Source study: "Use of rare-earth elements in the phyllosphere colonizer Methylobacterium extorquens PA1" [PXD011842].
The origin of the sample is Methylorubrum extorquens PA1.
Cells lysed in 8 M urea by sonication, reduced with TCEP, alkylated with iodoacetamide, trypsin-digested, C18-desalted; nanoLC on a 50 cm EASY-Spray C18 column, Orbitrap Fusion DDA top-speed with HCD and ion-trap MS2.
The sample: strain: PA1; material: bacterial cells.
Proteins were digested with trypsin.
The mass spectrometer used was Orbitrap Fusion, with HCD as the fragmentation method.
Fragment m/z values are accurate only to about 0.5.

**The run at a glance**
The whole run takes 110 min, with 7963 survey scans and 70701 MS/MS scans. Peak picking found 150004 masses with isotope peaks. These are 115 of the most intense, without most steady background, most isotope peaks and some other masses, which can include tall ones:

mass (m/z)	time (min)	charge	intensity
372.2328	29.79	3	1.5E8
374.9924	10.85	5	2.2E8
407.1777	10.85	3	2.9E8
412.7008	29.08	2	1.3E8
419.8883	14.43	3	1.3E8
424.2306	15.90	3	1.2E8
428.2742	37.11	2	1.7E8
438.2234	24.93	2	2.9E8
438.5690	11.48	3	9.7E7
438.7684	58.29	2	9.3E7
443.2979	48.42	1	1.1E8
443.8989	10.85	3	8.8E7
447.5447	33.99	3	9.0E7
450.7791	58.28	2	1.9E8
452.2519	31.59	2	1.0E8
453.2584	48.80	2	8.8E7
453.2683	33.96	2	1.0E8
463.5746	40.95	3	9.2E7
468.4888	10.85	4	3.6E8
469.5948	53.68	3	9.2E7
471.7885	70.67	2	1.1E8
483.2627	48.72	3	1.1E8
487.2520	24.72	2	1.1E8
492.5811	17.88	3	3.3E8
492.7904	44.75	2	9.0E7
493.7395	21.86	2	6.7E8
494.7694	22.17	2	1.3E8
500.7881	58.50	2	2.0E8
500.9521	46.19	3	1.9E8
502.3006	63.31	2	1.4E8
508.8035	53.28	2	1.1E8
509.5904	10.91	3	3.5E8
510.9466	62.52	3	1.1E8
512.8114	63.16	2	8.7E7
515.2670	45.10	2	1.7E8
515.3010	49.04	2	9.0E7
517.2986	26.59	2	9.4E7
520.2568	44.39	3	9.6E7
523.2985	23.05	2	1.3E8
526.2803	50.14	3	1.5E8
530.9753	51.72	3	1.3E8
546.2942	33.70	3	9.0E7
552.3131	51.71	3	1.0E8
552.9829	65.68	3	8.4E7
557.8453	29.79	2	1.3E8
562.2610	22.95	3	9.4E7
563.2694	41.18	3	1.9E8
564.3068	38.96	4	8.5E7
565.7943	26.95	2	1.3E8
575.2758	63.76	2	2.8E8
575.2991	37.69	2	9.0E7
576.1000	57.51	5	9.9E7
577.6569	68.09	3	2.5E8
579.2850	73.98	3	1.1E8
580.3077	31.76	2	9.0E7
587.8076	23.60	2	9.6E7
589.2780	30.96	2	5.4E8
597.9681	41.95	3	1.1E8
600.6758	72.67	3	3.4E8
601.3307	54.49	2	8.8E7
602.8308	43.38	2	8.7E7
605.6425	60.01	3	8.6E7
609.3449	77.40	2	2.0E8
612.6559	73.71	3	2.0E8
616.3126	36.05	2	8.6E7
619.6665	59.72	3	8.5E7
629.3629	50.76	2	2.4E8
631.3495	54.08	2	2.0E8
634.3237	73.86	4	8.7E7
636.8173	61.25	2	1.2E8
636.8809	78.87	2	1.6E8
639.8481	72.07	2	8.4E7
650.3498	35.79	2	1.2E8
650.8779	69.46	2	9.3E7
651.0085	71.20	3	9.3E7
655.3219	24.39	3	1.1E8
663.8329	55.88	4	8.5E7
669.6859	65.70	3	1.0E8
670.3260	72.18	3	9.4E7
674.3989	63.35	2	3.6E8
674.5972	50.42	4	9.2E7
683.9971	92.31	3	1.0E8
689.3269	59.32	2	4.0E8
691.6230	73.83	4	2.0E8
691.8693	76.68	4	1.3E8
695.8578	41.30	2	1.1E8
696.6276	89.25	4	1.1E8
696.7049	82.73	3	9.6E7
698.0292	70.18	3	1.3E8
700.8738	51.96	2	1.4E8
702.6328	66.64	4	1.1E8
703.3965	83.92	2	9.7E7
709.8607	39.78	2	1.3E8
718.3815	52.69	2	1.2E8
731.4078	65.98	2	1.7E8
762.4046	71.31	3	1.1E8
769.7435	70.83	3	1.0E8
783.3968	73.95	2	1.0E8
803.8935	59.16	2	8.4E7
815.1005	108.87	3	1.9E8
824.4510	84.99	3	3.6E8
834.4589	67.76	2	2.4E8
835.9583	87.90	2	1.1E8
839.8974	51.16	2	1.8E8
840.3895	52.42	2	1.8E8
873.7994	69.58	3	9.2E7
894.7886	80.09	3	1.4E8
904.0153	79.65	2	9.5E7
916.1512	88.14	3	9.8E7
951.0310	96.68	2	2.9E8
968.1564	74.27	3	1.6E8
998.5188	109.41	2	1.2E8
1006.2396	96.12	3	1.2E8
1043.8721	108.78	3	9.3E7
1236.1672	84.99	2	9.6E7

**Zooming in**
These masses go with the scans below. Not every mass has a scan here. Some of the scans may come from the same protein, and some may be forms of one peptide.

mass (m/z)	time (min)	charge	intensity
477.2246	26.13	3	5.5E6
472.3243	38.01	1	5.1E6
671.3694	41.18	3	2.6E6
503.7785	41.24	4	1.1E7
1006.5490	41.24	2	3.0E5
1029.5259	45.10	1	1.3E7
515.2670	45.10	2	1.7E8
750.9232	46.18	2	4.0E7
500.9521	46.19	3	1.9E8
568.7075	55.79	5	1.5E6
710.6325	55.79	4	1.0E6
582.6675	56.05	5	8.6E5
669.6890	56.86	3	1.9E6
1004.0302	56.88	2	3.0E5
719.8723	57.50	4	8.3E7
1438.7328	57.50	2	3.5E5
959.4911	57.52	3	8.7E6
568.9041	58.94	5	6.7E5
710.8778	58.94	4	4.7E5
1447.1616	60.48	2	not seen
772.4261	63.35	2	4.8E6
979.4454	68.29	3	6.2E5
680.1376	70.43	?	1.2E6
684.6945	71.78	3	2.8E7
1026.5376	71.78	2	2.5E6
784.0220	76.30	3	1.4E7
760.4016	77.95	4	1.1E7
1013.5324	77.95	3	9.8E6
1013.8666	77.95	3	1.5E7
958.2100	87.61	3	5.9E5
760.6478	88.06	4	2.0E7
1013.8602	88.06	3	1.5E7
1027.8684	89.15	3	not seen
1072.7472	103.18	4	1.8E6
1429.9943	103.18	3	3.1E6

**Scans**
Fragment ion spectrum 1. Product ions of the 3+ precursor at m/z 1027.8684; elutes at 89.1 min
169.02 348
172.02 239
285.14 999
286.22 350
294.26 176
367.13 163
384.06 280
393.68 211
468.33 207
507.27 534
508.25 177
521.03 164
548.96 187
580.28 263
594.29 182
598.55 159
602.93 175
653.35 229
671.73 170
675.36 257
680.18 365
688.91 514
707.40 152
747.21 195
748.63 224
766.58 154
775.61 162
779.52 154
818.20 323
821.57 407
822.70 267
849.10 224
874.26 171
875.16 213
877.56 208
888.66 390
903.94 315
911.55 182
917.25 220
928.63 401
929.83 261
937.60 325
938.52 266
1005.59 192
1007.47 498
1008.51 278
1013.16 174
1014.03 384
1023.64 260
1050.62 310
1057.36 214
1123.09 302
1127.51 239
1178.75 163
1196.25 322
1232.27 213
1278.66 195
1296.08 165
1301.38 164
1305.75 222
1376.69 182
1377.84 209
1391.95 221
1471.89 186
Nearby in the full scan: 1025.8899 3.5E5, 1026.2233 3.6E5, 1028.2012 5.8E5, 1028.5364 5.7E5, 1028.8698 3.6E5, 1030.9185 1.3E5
Plausible peptides: {"NGIVYTLDRTDGALVSANK[Carbamyl]LDDTVNVFK": "likely"}
Fragment annotation: y2 +FK = 294.26 | y4 +NV = 507.27 | y6 +TV = 707.40 | y8 +DD = 937.60 | y9 +L = 1050.62 | y16^2 = 888.66 | b2 +NG = 172.02 | b3 +I = 285.14 | b4 +V = 384.06 | b12 = 1305.75 | b12^2 = 653.35 | b13 +A = 1376.69 | b13^2 = 688.91 | b17^2 = 874.26 | b4-NH3 = 367.13 | b19-H2O^2 = 1007.47 | y4 M+1 = 508.25

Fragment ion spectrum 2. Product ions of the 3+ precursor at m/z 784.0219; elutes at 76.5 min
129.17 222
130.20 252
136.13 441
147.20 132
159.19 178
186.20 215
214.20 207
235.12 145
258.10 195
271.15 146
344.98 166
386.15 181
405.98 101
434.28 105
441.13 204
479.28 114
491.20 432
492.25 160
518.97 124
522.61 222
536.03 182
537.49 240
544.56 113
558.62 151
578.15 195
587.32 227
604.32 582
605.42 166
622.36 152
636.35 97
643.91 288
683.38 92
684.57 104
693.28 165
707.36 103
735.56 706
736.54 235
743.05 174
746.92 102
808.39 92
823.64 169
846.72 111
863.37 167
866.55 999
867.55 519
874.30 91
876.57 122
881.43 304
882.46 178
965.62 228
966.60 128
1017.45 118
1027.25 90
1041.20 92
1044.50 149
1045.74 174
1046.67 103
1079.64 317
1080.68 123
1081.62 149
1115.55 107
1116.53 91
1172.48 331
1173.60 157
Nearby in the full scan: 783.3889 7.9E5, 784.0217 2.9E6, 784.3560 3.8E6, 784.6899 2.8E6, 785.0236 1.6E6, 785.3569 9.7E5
Plausible peptides: {"TPHDEWDYAGVNVMMLSEQK": "near certain"}
Fragment annotation: y1 +K = 147.20 | y4 +SEQ = 491.20 | y5 +L = 604.32 | y7 +MM = 866.55 | y8 +V = 965.62 | y9 +N = 1079.64 | b7 = 881.43 | b8 +Y = 1044.50 | b9 +A = 1115.55 | b9^2 = 558.62 | b10 +G = 1172.48 | b11^2 +V = 636.35 | b12^2 +N = 693.28 | b13^2 +V = 743.05 | b14^2 +M = 808.39 | b15^2 +M = 874.30 | y1-H2O = 129.17 | y1-NH3 = 130.20 | b7-H2O = 863.37 | b12-H2O^2 = 684.57 | y6 or y13^2 = 735.56 | immonium Y = 136.13 | immonium W = 159.19 | y4 M+1 = 492.25 | y5 M+1 = 605.42 | y7 M+1 = 867.55 | b7 M+1 = 882.46 | y8 M+1 = 966.60 | y9 M+1 = 1080.68 | b9 M+1 = 1116.53 | b10 M+1 = 1173.60

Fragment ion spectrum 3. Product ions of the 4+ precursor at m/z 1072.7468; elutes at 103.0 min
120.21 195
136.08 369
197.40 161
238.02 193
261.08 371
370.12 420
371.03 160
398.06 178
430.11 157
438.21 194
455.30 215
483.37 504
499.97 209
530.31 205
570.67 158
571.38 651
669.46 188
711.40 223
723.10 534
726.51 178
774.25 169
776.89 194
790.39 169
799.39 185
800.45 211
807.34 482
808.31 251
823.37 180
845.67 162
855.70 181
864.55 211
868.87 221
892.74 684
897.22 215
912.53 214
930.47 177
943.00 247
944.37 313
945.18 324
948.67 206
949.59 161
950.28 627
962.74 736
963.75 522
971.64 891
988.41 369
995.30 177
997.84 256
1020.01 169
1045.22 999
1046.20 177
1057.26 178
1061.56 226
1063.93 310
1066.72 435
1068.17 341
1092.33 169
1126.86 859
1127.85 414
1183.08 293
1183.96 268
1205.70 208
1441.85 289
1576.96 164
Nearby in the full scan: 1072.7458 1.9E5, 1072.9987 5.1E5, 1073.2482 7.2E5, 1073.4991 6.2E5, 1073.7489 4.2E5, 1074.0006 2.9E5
Plausible peptides: {"IGGGTNWGWYAYDPGTNLIYFGTGNPAPWNETMRPGDNK": "very likely"}
Fragment annotation: y2 +NK = 261.08 | y5 +PGD = 530.31 | y12^2 = 723.10 | y17^2 = 943.00 | y18^2 +G = 971.64 | y19^2 +F = 1045.22 | y20^2 +Y = 1126.86 | y21^2 +I = 1183.08 | y26^3 = 950.28 | y27^3 +D = 988.41 | b10 = 1092.33 | b13 +AYD = 1441.85 | y7-H2O = 799.39 | y7-NH3 = 800.45 | b9-NH3 = 912.53 | y6-NH3 or b7-NH3 = 669.46 | p-H2O^4 = 1068.17 | immonium F = 120.21 | immonium Y = 136.08

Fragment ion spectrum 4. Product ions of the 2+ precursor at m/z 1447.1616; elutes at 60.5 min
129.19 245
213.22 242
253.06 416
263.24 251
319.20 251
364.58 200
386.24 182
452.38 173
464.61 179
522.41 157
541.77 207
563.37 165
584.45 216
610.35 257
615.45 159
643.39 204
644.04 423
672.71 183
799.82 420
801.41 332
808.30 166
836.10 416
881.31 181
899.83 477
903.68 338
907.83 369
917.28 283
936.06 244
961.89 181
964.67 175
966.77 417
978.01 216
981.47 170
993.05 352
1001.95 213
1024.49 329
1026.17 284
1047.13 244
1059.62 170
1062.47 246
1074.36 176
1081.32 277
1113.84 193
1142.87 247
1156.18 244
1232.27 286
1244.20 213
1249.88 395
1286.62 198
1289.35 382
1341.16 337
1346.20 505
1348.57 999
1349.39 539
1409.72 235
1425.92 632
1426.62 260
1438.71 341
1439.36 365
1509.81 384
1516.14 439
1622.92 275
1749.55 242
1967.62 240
Compared with scan 2, the neutral mass is about 543.26 Da heavier. Shared peaks include that scan's b7 and b14^2. Shifted by that mass: scan 2's y7 to 1409.72 (y12 here), y9 to 1622.92 (y14 here).
Plausible peptides: {"TPHDEWDYAGVNVMMLSEQKDKDGK": "very likely"}
Fragment annotation: y3 +DGK = 319.20 | y12 = 1409.72 | y14 +NV = 1622.92 | y23^2 = 1348.57 | b7 = 881.31 | b14^2 = 808.30 | y1-H2O = 129.19 | y7-NH3 = 801.41

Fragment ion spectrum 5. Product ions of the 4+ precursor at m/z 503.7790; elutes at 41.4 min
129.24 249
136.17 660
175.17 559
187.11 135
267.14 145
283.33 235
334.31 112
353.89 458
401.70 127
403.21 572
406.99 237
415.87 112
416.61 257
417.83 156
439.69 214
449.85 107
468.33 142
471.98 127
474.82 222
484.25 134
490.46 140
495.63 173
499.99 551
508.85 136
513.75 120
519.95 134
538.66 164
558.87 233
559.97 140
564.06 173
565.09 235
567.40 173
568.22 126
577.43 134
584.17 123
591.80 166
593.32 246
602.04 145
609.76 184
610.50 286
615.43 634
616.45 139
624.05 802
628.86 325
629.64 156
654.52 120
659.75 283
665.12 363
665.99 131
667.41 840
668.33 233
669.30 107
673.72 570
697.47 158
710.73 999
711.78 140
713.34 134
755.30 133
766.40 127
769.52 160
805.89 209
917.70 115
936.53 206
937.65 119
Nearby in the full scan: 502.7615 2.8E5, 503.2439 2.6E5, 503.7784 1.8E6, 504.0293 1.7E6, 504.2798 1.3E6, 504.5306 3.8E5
Plausible peptides: {"KLLTHPDRN[Deamidated]GIVYTLDR": "very likely"}
Fragment annotation: y1 +R = 175.17 | y3 +LD = 403.21 | y5 +YT = 667.41 | y6 +V = 766.40 | y8 +GI = 936.53 | y12^2 = 710.73 | y16^3 = 628.86 | b5 = 593.32 | b10^2 = 567.40 | b11^2 +I = 624.05 | b12^2 +V = 673.72 | b13^2 +Y = 755.30 | immonium Y = 136.17 | y5 M+1 = 668.33 | y8 M+1 = 937.65

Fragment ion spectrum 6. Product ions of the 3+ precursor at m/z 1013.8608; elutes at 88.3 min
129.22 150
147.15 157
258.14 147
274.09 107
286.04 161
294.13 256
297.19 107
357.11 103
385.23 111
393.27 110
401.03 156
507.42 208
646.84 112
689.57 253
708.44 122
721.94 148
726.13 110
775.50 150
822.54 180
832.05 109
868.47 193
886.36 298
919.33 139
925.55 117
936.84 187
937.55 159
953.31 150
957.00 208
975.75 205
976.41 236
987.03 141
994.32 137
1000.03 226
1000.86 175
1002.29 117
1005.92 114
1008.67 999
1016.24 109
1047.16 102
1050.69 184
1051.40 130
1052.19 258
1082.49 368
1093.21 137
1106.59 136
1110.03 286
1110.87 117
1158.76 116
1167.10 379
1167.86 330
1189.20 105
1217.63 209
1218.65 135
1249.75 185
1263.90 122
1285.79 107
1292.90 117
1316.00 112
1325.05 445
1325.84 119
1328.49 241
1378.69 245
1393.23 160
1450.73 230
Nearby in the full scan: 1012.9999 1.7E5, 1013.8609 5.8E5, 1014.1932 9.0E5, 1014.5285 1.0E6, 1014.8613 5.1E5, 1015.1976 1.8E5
Plausible peptides: {"N[Deamidated]GIVYTLDRTDGALVSANKLDDTVNVFK": "very likely"}
Fragment annotation: y1 +K = 147.15 | y2 +F = 294.13 | y3 +V = 393.27 | y4 +N = 507.42 | y7 +DTV = 822.54 | y8 +D = 937.55 | y9 +L = 1050.69 | y11 +NK = 1292.90 | y13 +SA = 1450.73 | y13^2 = 726.13 | y14^2 +V = 775.50 | y15^2 +L = 832.05 | y20^2 = 1082.49 | y20^3 = 721.94 | y24^2 = 1328.49 | y27^3 +GIV = 975.75 | b4 = 385.23 | b11 = 1249.75 | b20^2 = 1052.19 | b22^2 +DD = 1167.10 | b23^2 +T = 1217.63 | y1-H2O = 129.22 | a3 = 258.14 | b13^2 or y6-H2O = 689.57

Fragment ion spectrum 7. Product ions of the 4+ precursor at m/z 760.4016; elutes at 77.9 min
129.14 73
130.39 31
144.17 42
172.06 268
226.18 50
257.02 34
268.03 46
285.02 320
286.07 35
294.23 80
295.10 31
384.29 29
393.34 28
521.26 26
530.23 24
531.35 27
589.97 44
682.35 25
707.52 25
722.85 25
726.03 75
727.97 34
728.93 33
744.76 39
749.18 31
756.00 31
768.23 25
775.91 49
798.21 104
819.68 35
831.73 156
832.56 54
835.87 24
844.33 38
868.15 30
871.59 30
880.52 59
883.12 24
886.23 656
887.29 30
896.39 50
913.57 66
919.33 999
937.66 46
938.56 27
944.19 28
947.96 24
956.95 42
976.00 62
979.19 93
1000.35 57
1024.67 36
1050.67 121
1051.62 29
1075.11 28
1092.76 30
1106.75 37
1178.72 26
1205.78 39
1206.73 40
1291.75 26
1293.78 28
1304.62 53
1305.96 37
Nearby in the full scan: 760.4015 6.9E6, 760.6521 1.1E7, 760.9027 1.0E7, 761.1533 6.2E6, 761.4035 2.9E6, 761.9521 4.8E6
Compared with scan 6, this peptide measures about 0.98 Da lighter. Shared peaks include scan 6's y2, y3, y8 and y9.
Plausible peptides: {"NGIVYTLDRTDGALVSANKLDDTVNVFK": "near certain"}
Fragment annotation: y2 +FK = 294.23 | y3 +V = 393.34 | y6 +TVN = 707.52 | y8 +DD = 937.66 | y9 +L = 1050.67 | y10 +K = 1178.72 | y22^3 = 798.21 | y24^3 +YT = 886.23 | b2 +NG = 172.06 | b3 +I = 285.02 | b4 +V = 384.29 | y1-H2O = 129.14 | a2 = 144.17 | y23^3 or y15^2 = 831.73 | y8 M+1 = 938.56

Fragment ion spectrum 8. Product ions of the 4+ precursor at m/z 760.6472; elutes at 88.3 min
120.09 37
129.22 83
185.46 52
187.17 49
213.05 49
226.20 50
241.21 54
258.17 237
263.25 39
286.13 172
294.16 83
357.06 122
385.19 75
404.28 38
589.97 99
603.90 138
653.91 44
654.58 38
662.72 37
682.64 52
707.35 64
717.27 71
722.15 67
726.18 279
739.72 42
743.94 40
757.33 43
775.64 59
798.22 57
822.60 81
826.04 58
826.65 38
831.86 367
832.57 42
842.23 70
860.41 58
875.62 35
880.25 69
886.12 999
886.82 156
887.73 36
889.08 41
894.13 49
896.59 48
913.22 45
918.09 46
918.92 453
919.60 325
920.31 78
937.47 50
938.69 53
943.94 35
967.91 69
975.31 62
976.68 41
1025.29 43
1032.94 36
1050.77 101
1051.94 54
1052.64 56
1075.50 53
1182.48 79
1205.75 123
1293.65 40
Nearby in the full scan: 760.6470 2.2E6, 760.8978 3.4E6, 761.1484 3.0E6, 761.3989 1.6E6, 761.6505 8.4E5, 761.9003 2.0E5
The same neutral mass as scan 6, at another charge and at about the same time. The peaks in common include scan 6's b4, y2, y7, y8, y13^2, y14^2 and y15^2.
Plausible peptides: {"N[Deamidated]GIVYTLDRTDGALVSANKLDDTVNVFK": "very likely"}
Fragment annotation: y2 +FK = 294.16 | y6 = 707.35 | y7 +D = 822.60 | y8 +D = 937.47 | y10^2 +KL = 589.97 | y13^2 +SAN = 726.18 | y14^2 +V = 775.64 | y15^2 +L = 831.86 | y24^3 = 886.12 | y25^3 +V = 918.92 | b3 +N[Deamidated]GI = 286.13 | b4 +V = 385.19 | b12^2 = 653.91 | y17-H2O^2 = 886.82 | b8-NH3 = 860.41 | a3 = 258.17 | immonium F = 120.09

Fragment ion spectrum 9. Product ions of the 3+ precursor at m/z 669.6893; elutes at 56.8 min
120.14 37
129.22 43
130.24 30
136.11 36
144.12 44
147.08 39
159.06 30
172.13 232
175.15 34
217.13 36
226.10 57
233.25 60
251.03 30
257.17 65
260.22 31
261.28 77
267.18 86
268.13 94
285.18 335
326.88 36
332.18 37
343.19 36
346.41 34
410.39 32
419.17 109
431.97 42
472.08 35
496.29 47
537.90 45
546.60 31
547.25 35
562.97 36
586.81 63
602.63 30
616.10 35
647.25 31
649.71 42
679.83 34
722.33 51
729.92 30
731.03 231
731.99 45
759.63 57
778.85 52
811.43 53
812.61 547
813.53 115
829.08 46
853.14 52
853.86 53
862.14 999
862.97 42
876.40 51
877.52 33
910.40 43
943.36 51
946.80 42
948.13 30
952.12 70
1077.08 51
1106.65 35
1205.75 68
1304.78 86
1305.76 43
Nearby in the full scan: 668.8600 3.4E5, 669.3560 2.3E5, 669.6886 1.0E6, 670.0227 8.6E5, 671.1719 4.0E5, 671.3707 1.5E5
Relative to scan 7, the neutral mass is about 1031.53 Da lighter. Shared peaks include that scan's b2 and b3. Moved by the same mass: that scan's y10 to 147.08 (y1 here).
Plausible peptides: {"NGIVYTLDRTDGALVSANK": "near certain"}
Fragment annotation: y1 +K = 147.08 | y2 +N = 261.28 | y3 +A = 332.18 | y4 +S = 419.17 | y8 = 759.63 | y14^2 = 731.03 | y15^2 +Y = 812.61 | y16^2 +V = 862.14 | b2 +NG = 172.13 | b3 +I = 285.18 | b5 +VY = 547.25 | b8 +TLD = 876.40 | y1-H2O = 129.22 | b3-H2O = 267.18 | b3-NH3 = 268.13 | a2 = 144.12 | a3 = 257.17 | immonium Y = 136.11 | b8 M+1 = 877.52

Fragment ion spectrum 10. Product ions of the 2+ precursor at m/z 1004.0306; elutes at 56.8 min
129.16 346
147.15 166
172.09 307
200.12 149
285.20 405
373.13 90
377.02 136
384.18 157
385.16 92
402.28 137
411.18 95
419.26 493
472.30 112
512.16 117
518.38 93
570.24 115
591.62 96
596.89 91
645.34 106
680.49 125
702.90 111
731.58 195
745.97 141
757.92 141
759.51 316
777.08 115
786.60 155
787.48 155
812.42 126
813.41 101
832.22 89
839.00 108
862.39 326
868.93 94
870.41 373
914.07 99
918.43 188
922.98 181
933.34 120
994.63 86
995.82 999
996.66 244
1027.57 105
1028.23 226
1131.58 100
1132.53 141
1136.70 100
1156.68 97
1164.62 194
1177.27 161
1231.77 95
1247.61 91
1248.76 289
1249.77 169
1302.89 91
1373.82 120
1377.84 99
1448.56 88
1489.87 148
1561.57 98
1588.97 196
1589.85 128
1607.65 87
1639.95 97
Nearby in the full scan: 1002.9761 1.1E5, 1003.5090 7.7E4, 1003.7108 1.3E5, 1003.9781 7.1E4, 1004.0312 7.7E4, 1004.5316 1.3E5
Same neutral mass as scan 9, at another charge and at about the same time. Shared peaks include that scan's b2, b3, y1, y4, y8, y15^2 and y16^2.
Plausible peptides: {"NGIVYTLDRTDGALVSANK": "near certain"}
Fragment annotation: y1 +K = 147.15 | y4 +SAN = 419.26 | y5 +V = 518.38 | y8 +GAL = 759.51 | y11 +RTD = 1131.58 | y15^2 = 812.42 | y16^2 +V = 862.39 | b2 +NG = 172.09 | b3 +I = 285.20 | b4 +V = 384.18 | b11 = 1248.76 | b14 +GAL = 1489.87 | b15 +V = 1588.97 | y1-H2O = 129.16 | y4-NH3 = 402.28 | b11 M+1 = 1249.77 | b15 M+1 = 1589.85

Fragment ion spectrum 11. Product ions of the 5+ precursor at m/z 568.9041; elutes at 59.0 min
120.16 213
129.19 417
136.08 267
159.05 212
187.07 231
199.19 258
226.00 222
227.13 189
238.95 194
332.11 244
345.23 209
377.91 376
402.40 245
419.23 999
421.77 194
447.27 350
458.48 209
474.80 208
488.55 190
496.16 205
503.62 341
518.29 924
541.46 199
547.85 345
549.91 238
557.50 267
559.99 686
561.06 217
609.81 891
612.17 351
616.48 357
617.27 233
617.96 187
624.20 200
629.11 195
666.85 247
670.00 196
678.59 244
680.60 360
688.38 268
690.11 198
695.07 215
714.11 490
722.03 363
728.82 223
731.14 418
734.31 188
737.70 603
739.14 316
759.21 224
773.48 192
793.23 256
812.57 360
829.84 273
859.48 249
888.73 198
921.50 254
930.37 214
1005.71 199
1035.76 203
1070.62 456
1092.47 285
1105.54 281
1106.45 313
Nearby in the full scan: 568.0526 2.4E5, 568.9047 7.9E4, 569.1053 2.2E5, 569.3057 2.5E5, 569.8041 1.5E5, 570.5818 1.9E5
Compared with scan 10, this peptide measures about 833.44 Da heavier. Shared peaks include that scan's y4, y5, y8 and y15^2.
Plausible peptides: {"LLTHPDRN[Deamidated]GIVYTLDRTDGALVSANK": "very likely"}
Fragment annotation: y3 +ANK = 332.11 | y4 +S = 419.23 | y5 +V = 518.29 | y8 +GAL = 759.21 | y13^2 = 680.60 | y14^2 +T = 731.14 | y15^2 +Y = 812.57 | b8^2 = 474.80 | b9^2 +G = 503.62 | b10^2 +I = 559.99 | b11^2 +V = 609.81 | b19^3 = 714.11 | b20^2 +A = 1105.54 | b20^3 = 737.70 | y1-H2O = 129.19 | b4-H2O = 447.27 | a2 = 199.19 | y20^3 or y14-H2O^2 = 722.03 | immonium Y = 136.08

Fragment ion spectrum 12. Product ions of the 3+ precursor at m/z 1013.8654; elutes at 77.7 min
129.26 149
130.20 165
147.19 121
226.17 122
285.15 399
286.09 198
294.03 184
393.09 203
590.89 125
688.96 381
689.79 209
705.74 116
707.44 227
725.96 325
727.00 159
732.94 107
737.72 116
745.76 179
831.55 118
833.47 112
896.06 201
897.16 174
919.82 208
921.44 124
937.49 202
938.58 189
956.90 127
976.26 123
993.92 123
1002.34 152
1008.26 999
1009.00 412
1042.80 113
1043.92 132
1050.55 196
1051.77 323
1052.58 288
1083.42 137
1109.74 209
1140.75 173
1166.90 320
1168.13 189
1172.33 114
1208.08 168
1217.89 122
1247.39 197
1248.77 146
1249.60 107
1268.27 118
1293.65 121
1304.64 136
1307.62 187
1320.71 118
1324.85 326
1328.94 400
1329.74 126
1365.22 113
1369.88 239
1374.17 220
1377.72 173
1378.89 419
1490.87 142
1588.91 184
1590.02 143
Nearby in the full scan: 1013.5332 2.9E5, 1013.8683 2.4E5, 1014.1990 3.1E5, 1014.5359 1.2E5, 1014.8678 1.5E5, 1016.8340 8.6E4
Plausible peptides: {"N[Deamidated]GIVYTLDRTDGALVSANKLDDTVNVFK": "long shot", "NGIVYTLDRTDGALVSANKLDDTVNVFK as its M+1 isotope": "long shot", "NGIVYTLDRTDGALVSAN[Deamidated]KLDDTVNVFK": "long shot"}
Fragment annotation for the leading candidate: y1 +K = 147.19 | y6 = 707.44 | y8 +DD = 937.49 | y9 +L = 1050.55 | y13^2 = 725.96 | y17^2 = 896.06 | b14 = 1490.87 | b14^2 = 745.76 | b20^2 = 1051.77 | b21^2 +D = 1109.74 | b22^2 +D = 1166.90 | b23^2 +T = 1217.89 | b26^2 +VNV = 1374.17 | b13 or y25^2 = 1377.72

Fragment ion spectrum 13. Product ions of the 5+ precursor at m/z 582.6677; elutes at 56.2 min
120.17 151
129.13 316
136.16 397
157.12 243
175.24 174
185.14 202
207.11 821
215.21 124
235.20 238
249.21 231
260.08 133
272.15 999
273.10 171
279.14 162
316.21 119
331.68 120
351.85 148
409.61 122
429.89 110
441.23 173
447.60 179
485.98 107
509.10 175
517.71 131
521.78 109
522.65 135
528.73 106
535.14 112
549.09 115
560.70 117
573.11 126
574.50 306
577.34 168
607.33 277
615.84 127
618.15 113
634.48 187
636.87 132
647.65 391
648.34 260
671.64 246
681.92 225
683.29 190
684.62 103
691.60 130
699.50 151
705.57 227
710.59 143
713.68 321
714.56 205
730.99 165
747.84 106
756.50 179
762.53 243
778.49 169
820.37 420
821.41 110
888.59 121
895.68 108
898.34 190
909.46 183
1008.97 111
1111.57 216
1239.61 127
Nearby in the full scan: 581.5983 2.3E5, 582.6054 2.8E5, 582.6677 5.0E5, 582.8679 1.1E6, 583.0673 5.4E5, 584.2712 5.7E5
Plausible peptides: {"TPHDEWDYAGVNVMM[Oxidation]LSEQKDKDGK": "likely", "TPHDEWDYAGVNVM[Oxidation]MLSEQKDKDGK": "long shot"}
The doubt is over which residue is modified.
Fragment annotation for the leading candidate: y9^2 = 517.71 | y10^2 +L = 574.50 | y11^2 +M[Oxidation] = 647.65 | y12^2 +M = 713.68 | y16^2 = 898.34 | b7^2 = 441.23 | b8^2 +Y = 522.65 | y1-H2O = 129.13 | y14^2 or y21^3 = 820.37 | immonium Y = 136.16

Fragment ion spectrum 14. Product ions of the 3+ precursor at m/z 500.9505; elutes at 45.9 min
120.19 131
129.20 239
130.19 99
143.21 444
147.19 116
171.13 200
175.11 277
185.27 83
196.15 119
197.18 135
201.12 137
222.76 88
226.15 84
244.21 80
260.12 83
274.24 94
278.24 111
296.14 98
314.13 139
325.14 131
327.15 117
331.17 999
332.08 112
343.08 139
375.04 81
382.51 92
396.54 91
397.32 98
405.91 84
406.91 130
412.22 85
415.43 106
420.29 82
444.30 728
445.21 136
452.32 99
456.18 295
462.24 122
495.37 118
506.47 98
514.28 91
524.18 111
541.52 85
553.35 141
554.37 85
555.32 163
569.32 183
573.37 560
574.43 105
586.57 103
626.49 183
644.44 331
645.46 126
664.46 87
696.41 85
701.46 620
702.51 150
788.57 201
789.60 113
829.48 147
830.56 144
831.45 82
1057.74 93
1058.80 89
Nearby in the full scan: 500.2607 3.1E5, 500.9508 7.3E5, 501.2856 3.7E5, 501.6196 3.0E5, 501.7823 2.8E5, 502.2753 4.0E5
Plausible peptides: {"DKVIIGSSGAELGVR": "near certain"}
Fragment annotation: y1 +R = 175.11 | y2 +V = 274.24 | y3 +G = 331.17 | y4 +L = 444.30 | y4^2 = 222.76 | y5 +E = 573.37 | y6 +A = 644.44 | y7 +G = 701.46 | y8 +S = 788.57 | b2 +DK = 244.21 | b3 +V = 343.08 | b5 +II = 569.32 | b6 +G = 626.49 | b11 = 1057.74 | y5-H2O = 555.32 | b2-H2O = 226.15 | b3-H2O = 325.14 | y4 M+1 = 445.21 | y5 M+1 = 574.43 | y6 M+1 = 645.46 | y7 M+1 = 702.51 | y8 M+1 = 789.60

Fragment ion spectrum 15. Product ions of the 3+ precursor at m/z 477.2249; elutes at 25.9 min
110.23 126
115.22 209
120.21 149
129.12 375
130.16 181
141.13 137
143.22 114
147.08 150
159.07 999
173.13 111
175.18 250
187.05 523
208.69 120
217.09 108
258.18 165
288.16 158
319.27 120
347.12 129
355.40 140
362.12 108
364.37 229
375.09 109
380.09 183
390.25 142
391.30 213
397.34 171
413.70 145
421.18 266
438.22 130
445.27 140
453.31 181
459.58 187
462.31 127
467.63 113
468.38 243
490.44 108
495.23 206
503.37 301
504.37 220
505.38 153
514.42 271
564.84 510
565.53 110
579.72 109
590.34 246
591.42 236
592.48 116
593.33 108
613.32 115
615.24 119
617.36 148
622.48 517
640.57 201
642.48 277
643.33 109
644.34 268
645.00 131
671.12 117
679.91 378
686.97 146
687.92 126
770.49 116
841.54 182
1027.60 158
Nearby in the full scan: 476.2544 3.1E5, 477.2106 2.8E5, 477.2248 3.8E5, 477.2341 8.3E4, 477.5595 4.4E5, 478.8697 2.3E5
Plausible peptides: {"DADTGEAKFGYQK": "near certain"}
Fragment annotation: y1 +K = 147.08 | y3 +YQ = 438.22 | y4 +G = 495.23 | y6 +KF = 770.49 | y7 +A = 841.54 | y9 +GE = 1027.60 | y9^2 = 514.42 | y10^2 +T = 564.84 | y11^2 +D = 622.48 | b2 +DA = 187.05 | b9^2 = 468.38 | y1-H2O = 129.12 | a2 = 159.07 | y7^2 or y3-NH3 = 421.18 | y5 or b12^2 = 642.48 | immonium F = 120.21

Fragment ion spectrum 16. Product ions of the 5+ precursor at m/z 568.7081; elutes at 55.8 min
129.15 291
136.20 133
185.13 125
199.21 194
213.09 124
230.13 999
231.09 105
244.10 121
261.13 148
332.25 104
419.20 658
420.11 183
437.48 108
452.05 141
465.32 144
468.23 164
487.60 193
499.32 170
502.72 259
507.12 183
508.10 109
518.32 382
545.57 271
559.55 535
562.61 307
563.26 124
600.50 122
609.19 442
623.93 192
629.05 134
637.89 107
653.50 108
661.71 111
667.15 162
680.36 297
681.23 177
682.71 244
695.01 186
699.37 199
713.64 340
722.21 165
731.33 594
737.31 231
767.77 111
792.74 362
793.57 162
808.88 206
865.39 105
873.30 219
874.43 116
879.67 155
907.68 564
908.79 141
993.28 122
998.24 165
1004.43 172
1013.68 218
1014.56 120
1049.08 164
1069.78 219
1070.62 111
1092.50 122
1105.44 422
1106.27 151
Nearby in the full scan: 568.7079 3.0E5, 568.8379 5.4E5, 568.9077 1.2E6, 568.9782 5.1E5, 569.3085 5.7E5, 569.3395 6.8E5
Compared with scan 11, this peptide measures about 0.98 Da lighter. The peaks in common include that scan's b19^3, b20^2, b20^3, y3, y4, y5, y13^2 and y14^2.
Plausible peptides: {"LLTHPDRNGIVYTLDRTDGALVSANK": "near certain"}
Fragment annotation: y2 +NK = 261.13 | y3 +A = 332.25 | y4 +S = 419.20 | y5 +V = 518.32 | y12^2 = 623.93 | y13^2 +L = 680.36 | y14^2 +T = 731.33 | y22^3 = 792.74 | b4 = 465.32 | b9^2 = 502.72 | b10^2 +I = 559.55 | b11^2 +V = 609.19 | b19^2 = 1069.78 | b19^3 = 713.64 | b20^2 +A = 1105.44 | b20^3 = 737.31 | y1-H2O = 129.15 | y2-NH3 = 244.10 | a2 = 199.21 | b9 or y19^2 = 1004.43 | immonium Y = 136.20 | y4 M+1 = 420.11

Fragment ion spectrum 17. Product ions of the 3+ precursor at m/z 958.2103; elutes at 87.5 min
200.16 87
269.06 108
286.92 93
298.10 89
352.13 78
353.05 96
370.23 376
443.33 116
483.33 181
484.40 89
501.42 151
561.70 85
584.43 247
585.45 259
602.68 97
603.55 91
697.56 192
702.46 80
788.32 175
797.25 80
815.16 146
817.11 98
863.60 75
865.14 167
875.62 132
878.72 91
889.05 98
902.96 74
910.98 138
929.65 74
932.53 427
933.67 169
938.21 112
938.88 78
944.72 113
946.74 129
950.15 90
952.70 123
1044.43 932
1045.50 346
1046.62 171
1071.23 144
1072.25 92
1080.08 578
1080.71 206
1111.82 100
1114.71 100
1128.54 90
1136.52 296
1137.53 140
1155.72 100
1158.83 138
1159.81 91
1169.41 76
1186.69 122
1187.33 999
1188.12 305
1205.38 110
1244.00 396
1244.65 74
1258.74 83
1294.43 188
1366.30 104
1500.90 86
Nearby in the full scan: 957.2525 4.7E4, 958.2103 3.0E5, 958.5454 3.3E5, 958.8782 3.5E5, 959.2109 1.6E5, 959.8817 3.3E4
Plausible peptides: {"[Carbamyl]-VGSTLTIAPYVVKDKVIIGSSGAELGVR": "very likely"}
Fragment annotation: y8 = 788.32 | y9 +S = 875.62 | y10 +G = 932.53 | y12 +II = 1158.83 | y15 +DKV = 1500.90 | y16^2 +K = 815.16 | y20^2 = 1044.43 | y21^2 +A = 1080.08 | y22^2 +I = 1136.52 | y23^2 +T = 1186.69 | y27^3 = 910.98 | b2 +[Carbamyl]-VG = 200.16 | b5 +STL = 501.42 | b12 = 1244.65 | b4-H2O = 370.23 | b5-H2O = 483.33 | b6-H2O = 584.43 | b7-H2O = 697.56 | y10 M+1 = 933.67 | y12 M+1 = 1159.81

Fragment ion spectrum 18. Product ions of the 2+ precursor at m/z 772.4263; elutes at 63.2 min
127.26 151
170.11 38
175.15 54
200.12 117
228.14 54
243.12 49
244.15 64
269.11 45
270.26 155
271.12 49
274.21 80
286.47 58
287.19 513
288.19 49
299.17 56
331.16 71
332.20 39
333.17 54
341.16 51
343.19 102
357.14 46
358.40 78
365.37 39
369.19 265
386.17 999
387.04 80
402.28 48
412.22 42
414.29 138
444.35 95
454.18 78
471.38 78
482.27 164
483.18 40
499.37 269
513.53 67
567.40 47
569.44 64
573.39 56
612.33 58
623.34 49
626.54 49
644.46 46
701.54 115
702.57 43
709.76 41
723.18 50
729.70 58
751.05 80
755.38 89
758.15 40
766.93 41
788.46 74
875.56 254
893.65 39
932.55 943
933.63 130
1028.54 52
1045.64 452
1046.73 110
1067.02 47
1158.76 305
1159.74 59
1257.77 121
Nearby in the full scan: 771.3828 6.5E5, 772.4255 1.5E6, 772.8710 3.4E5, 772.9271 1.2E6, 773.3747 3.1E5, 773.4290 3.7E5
Relative to scan 14, the neutral mass is about 43.01 Da heavier. The peaks in common include that scan's y1, y2, y3, y4, y5, y6, y7 and y8. Moved by the same mass: that scan's b2 to 287.19, b3 to 386.17, b5 to 612.33.
Plausible peptides: {"[Carbamyl]-DKVIIGSSGAELGVR": "likely", "DK[Carbamyl]VIIGSSGAELGVR": "long shot"}
The doubt is over which residue is modified.
Fragment annotation for the leading candidate: y1 +R = 175.15 | y2 +V = 274.21 | y3 +G = 331.16 | y4 +L = 444.35 | y5 +E = 573.39 | y6 +A = 644.46 | y7 +G = 701.54 | y8 +S = 788.46 | y9 +S = 875.56 | y10 +G = 932.55 | y11 +I = 1045.64 | y12 +I = 1158.76 | y13 +V = 1257.77 | b2 +[Carbamyl]-DK = 287.19 | b3 +V = 386.17 | b4 +I = 499.37 | b5 +I = 612.33 | y11-NH3 = 1028.54 | b2-H2O = 269.11 | b2-NH3 = 270.26 | b3-NH3 = 369.19 | b4-NH3 = 482.27 | a3 = 358.40 | a4 = 471.38 | b3 M+1 = 387.04 | b4-NH3 M+1 = 483.18 | y7 M+1 = 702.57 | y10 M+1 = 933.63 | y11 M+1 = 1046.73 | y12 M+1 = 1159.74

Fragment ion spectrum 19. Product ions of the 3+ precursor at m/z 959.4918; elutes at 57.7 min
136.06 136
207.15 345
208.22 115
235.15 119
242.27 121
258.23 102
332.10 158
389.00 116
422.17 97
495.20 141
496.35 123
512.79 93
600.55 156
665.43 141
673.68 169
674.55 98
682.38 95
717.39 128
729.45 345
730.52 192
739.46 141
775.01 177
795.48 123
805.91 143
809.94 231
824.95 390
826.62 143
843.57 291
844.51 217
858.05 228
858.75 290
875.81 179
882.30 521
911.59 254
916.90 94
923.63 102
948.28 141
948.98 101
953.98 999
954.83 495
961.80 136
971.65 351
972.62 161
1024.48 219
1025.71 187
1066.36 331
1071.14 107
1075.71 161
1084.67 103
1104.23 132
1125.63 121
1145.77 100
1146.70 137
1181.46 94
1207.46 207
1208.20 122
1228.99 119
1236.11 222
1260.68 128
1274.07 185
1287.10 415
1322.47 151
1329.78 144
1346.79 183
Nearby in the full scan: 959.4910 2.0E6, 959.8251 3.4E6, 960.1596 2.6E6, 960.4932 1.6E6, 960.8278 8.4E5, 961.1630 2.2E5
Plausible peptides: {"AYATGPDKDLLLASDFNIKNPHYGQK": "near certain"}
Fragment annotation: y3 +GQK = 332.10 | y4 +Y = 495.20 | y6 +PH = 729.45 | y7 +N = 843.57 | y8 +K = 971.65 | y9 +I = 1084.67 | y11^2 +FN = 673.68 | y14^2 +ASD = 809.94 | y21^2 = 1207.46 | y22^2 +G = 1236.11 | b2 +AY = 235.15 | b11 = 1145.77 | b13 +LA = 1329.78 | b13^2 = 665.43 | y2-NH3 = 258.23 | a2 = 207.15 | immonium Y = 136.06 | y6 M+1 = 730.52 | y8 M+1 = 972.62

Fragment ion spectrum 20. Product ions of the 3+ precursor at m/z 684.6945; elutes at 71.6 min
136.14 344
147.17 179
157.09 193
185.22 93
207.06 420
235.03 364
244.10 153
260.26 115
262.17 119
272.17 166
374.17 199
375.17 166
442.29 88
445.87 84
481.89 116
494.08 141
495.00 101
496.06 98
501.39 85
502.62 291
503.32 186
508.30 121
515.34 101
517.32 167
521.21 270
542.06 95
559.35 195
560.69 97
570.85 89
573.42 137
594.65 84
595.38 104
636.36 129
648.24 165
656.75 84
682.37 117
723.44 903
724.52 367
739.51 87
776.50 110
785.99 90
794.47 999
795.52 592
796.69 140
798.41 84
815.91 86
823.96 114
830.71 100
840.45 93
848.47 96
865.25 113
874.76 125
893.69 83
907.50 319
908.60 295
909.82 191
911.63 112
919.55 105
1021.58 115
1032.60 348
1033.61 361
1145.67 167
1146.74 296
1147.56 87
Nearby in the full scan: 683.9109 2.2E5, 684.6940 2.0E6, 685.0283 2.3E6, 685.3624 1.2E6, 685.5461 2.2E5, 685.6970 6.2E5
Compared with scan 19, this peptide measures about 824.39 Da lighter. Recurring here: that scan's b2 and b11. Shifted by that mass: that scan's y8 to 147.17 (y1 here), y9 to 260.26 (y2 here).
Plausible peptides: {"AYATGPDKDLLLASDFNIK": "near certain"}
Fragment annotation: y1 +K = 147.17 | y2 +I = 260.26 | y3 +N = 374.17 | y5 +DF = 636.36 | y6 +S = 723.44 | y7 +A = 794.47 | y8 +L = 907.50 | b2 +AY = 235.03 | b9 = 919.55 | b10 +L = 1032.60 | b11 +L = 1145.67 | b11^2 = 573.42 | y4-H2O = 503.32 | a2 = 207.06 | immonium Y = 136.14 | y6 M+1 = 724.52 | y7 M+1 = 795.52

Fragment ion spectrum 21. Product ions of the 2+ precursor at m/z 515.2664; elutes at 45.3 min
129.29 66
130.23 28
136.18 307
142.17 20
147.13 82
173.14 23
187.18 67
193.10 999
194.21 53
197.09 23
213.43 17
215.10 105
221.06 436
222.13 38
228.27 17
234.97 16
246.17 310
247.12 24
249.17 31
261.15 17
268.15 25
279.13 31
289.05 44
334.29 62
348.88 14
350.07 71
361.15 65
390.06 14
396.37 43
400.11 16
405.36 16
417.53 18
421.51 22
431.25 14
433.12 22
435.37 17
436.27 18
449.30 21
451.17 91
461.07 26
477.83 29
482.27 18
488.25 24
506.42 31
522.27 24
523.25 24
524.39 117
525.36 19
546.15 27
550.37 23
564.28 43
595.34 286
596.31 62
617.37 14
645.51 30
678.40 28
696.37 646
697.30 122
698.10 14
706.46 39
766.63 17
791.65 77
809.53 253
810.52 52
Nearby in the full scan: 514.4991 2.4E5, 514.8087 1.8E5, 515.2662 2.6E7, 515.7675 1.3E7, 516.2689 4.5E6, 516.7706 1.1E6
Plausible peptides: {"GYLTAYDVK": "near certain"}
Fragment annotation: y1 +K = 147.13 | y2 +V = 246.17 | y3 +D = 361.15 | y4 +Y = 524.39 | y5 +A = 595.34 | y6 +T = 696.37 | y7 +L = 809.53 | b2 +GY = 221.06 | b3 +L = 334.29 | y6-H2O = 678.40 | b5-H2O = 488.25 | a2 = 193.10 | immonium Y = 136.18 | y4 M+1 = 525.36 | y5 M+1 = 596.31 | y6 M+1 = 697.30 | y7 M+1 = 810.52

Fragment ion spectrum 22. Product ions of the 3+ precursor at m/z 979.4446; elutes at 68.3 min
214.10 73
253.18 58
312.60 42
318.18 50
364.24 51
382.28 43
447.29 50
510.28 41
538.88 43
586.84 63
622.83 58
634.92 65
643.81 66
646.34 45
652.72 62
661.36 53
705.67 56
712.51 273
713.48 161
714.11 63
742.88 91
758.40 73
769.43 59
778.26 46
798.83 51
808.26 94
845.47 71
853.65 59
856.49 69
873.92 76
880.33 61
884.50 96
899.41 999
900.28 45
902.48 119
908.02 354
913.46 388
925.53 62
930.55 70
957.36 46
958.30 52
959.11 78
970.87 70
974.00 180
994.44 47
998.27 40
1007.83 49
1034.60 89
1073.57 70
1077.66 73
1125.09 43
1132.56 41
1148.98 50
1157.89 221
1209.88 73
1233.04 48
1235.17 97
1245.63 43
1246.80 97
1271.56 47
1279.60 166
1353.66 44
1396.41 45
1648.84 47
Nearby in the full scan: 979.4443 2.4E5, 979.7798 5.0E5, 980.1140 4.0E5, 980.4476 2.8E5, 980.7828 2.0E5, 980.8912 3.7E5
Plausible peptides: no confident match

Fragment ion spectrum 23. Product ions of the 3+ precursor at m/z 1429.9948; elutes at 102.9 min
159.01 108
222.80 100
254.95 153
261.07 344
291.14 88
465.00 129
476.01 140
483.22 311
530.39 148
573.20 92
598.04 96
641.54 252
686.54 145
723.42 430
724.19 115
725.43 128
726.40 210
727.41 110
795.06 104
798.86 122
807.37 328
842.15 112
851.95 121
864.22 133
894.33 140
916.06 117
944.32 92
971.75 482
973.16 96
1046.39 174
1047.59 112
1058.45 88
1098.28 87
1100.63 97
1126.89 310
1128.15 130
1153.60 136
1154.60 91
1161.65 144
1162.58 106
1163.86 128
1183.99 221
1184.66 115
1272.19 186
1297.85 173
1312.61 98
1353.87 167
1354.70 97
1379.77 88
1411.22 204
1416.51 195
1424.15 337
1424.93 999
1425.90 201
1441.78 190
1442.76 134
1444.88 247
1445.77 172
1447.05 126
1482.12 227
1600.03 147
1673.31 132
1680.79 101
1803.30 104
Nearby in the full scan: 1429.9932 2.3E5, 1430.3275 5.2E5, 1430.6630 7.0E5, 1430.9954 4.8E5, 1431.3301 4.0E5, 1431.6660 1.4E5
Same neutral mass as scan 3, in a different charge state and at about the same time. Shared peaks include that scan's b13, y2, y5, y18^2 and y20^2.
Plausible peptides: {"IGGGTNWGWYAYDPGTNLIYFGTGNPAPWNETMRPGDNK": "very likely"}
Fragment annotation: y2 +NK = 261.07 | y5 +PGD = 530.39 | y10 = 1161.65 | y12 +PW = 1444.88 | y14^2 +PA = 807.37 | y15^2 +N = 864.22 | y18^2 +GTG = 971.75 | y20^2 +YF = 1126.89 | y27^2 = 1482.12 | b13 = 1441.78 | b20^2 = 1100.63 | b6-NH3 = 483.22 | b8-H2O = 725.43 | b8-NH3 = 726.40 | y6 or b7 = 686.54 | immonium W = 159.01 | b8-NH3 M+1 = 727.41 | y10 M+1 = 1162.58 | b13 M+1 = 1442.76 | y12 M+1 = 1445.77

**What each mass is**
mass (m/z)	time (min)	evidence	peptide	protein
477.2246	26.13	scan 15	DADTGEAKFGYQK	mxaF
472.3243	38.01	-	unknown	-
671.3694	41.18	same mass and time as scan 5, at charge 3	KLLTHPDRN[Deamidated]GIVYTLDR	mxaF
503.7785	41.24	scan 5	KLLTHPDRN[Deamidated]GIVYTLDR	mxaF
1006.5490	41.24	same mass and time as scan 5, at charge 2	KLLTHPDRN[Deamidated]GIVYTLDR	mxaF
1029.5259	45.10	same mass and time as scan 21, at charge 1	GYLTAYDVK	mxaF
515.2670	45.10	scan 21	GYLTAYDVK	mxaF
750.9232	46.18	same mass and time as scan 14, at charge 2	DKVIIGSSGAELGVR	mxaF
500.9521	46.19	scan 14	DKVIIGSSGAELGVR	mxaF
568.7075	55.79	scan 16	LLTHPDRNGIVYTLDRTDGALVSANK	mxaF
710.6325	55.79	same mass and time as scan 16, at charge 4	LLTHPDRNGIVYTLDRTDGALVSANK	mxaF
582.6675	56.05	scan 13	TPHDEWDYAGVNVMM[Oxidation]LSEQKDKDGK (site uncertain)	mxaF
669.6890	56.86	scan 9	NGIVYTLDRTDGALVSANK	mxaF
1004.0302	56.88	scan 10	NGIVYTLDRTDGALVSANK	mxaF
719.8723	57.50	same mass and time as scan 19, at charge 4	AYATGPDKDLLLASDFNIKNPHYGQK	mxaF
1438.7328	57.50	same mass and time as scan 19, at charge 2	AYATGPDKDLLLASDFNIKNPHYGQK	mxaF
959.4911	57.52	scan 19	AYATGPDKDLLLASDFNIKNPHYGQK	mxaF
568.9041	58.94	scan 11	LLTHPDRN[Deamidated]GIVYTLDRTDGALVSANK	mxaF
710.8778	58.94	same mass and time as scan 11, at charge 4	LLTHPDRN[Deamidated]GIVYTLDRTDGALVSANK	mxaF
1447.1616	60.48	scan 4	TPHDEWDYAGVNVMMLSEQKDKDGK	mxaF
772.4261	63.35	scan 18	[Carbamyl]-DKVIIGSSGAELGVR (site uncertain)	mxaF
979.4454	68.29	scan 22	unknown	-
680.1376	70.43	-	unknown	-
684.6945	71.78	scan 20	AYATGPDKDLLLASDFNIK	mxaF
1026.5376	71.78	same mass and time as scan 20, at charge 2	AYATGPDKDLLLASDFNIK	mxaF
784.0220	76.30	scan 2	TPHDEWDYAGVNVMMLSEQK	mxaF
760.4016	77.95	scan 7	NGIVYTLDRTDGALVSANKLDDTVNVFK	mxaF
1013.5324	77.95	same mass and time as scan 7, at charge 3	NGIVYTLDRTDGALVSANKLDDTVNVFK	mxaF
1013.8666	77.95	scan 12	N[Deamidated]GIVYTLDRTDGALVSANKLDDTVNVFK (only a guess)	mxaF, if the peptide is right
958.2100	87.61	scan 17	[Carbamyl]-VGSTLTIAPYVVKDKVIIGSSGAELGVR	mxaF
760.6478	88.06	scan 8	N[Deamidated]GIVYTLDRTDGALVSANKLDDTVNVFK	mxaF
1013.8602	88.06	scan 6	N[Deamidated]GIVYTLDRTDGALVSANKLDDTVNVFK	mxaF
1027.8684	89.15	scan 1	NGIVYTLDRTDGALVSANK[Carbamyl]LDDTVNVFK (uncertain)	mxaF, if the peptide is right
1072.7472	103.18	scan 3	IGGGTNWGWYAYDPGTNLIYFGTGNPAPWNETMRPGDNK	mxaF
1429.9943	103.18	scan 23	IGGGTNWGWYAYDPGTNLIYFGTGNPAPWNETMRPGDNK	mxaF

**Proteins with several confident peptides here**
- Scans 2, 3, 4, 5, 6, 7, 8, 9, 10, 11, 13, 14, 15, 16, 17, 18, 19, 20, 21 and 23: 13 peptides of Methanol dehydrogenase, alpha subunit (mxaF, A0A1P8QPB7, Methylorubrum extorquens). These scans cover residues 181-217, 225-250, 264-302, 311-348 and 351-386 of its 626 residues. Scans 1 and 12 may belong here too.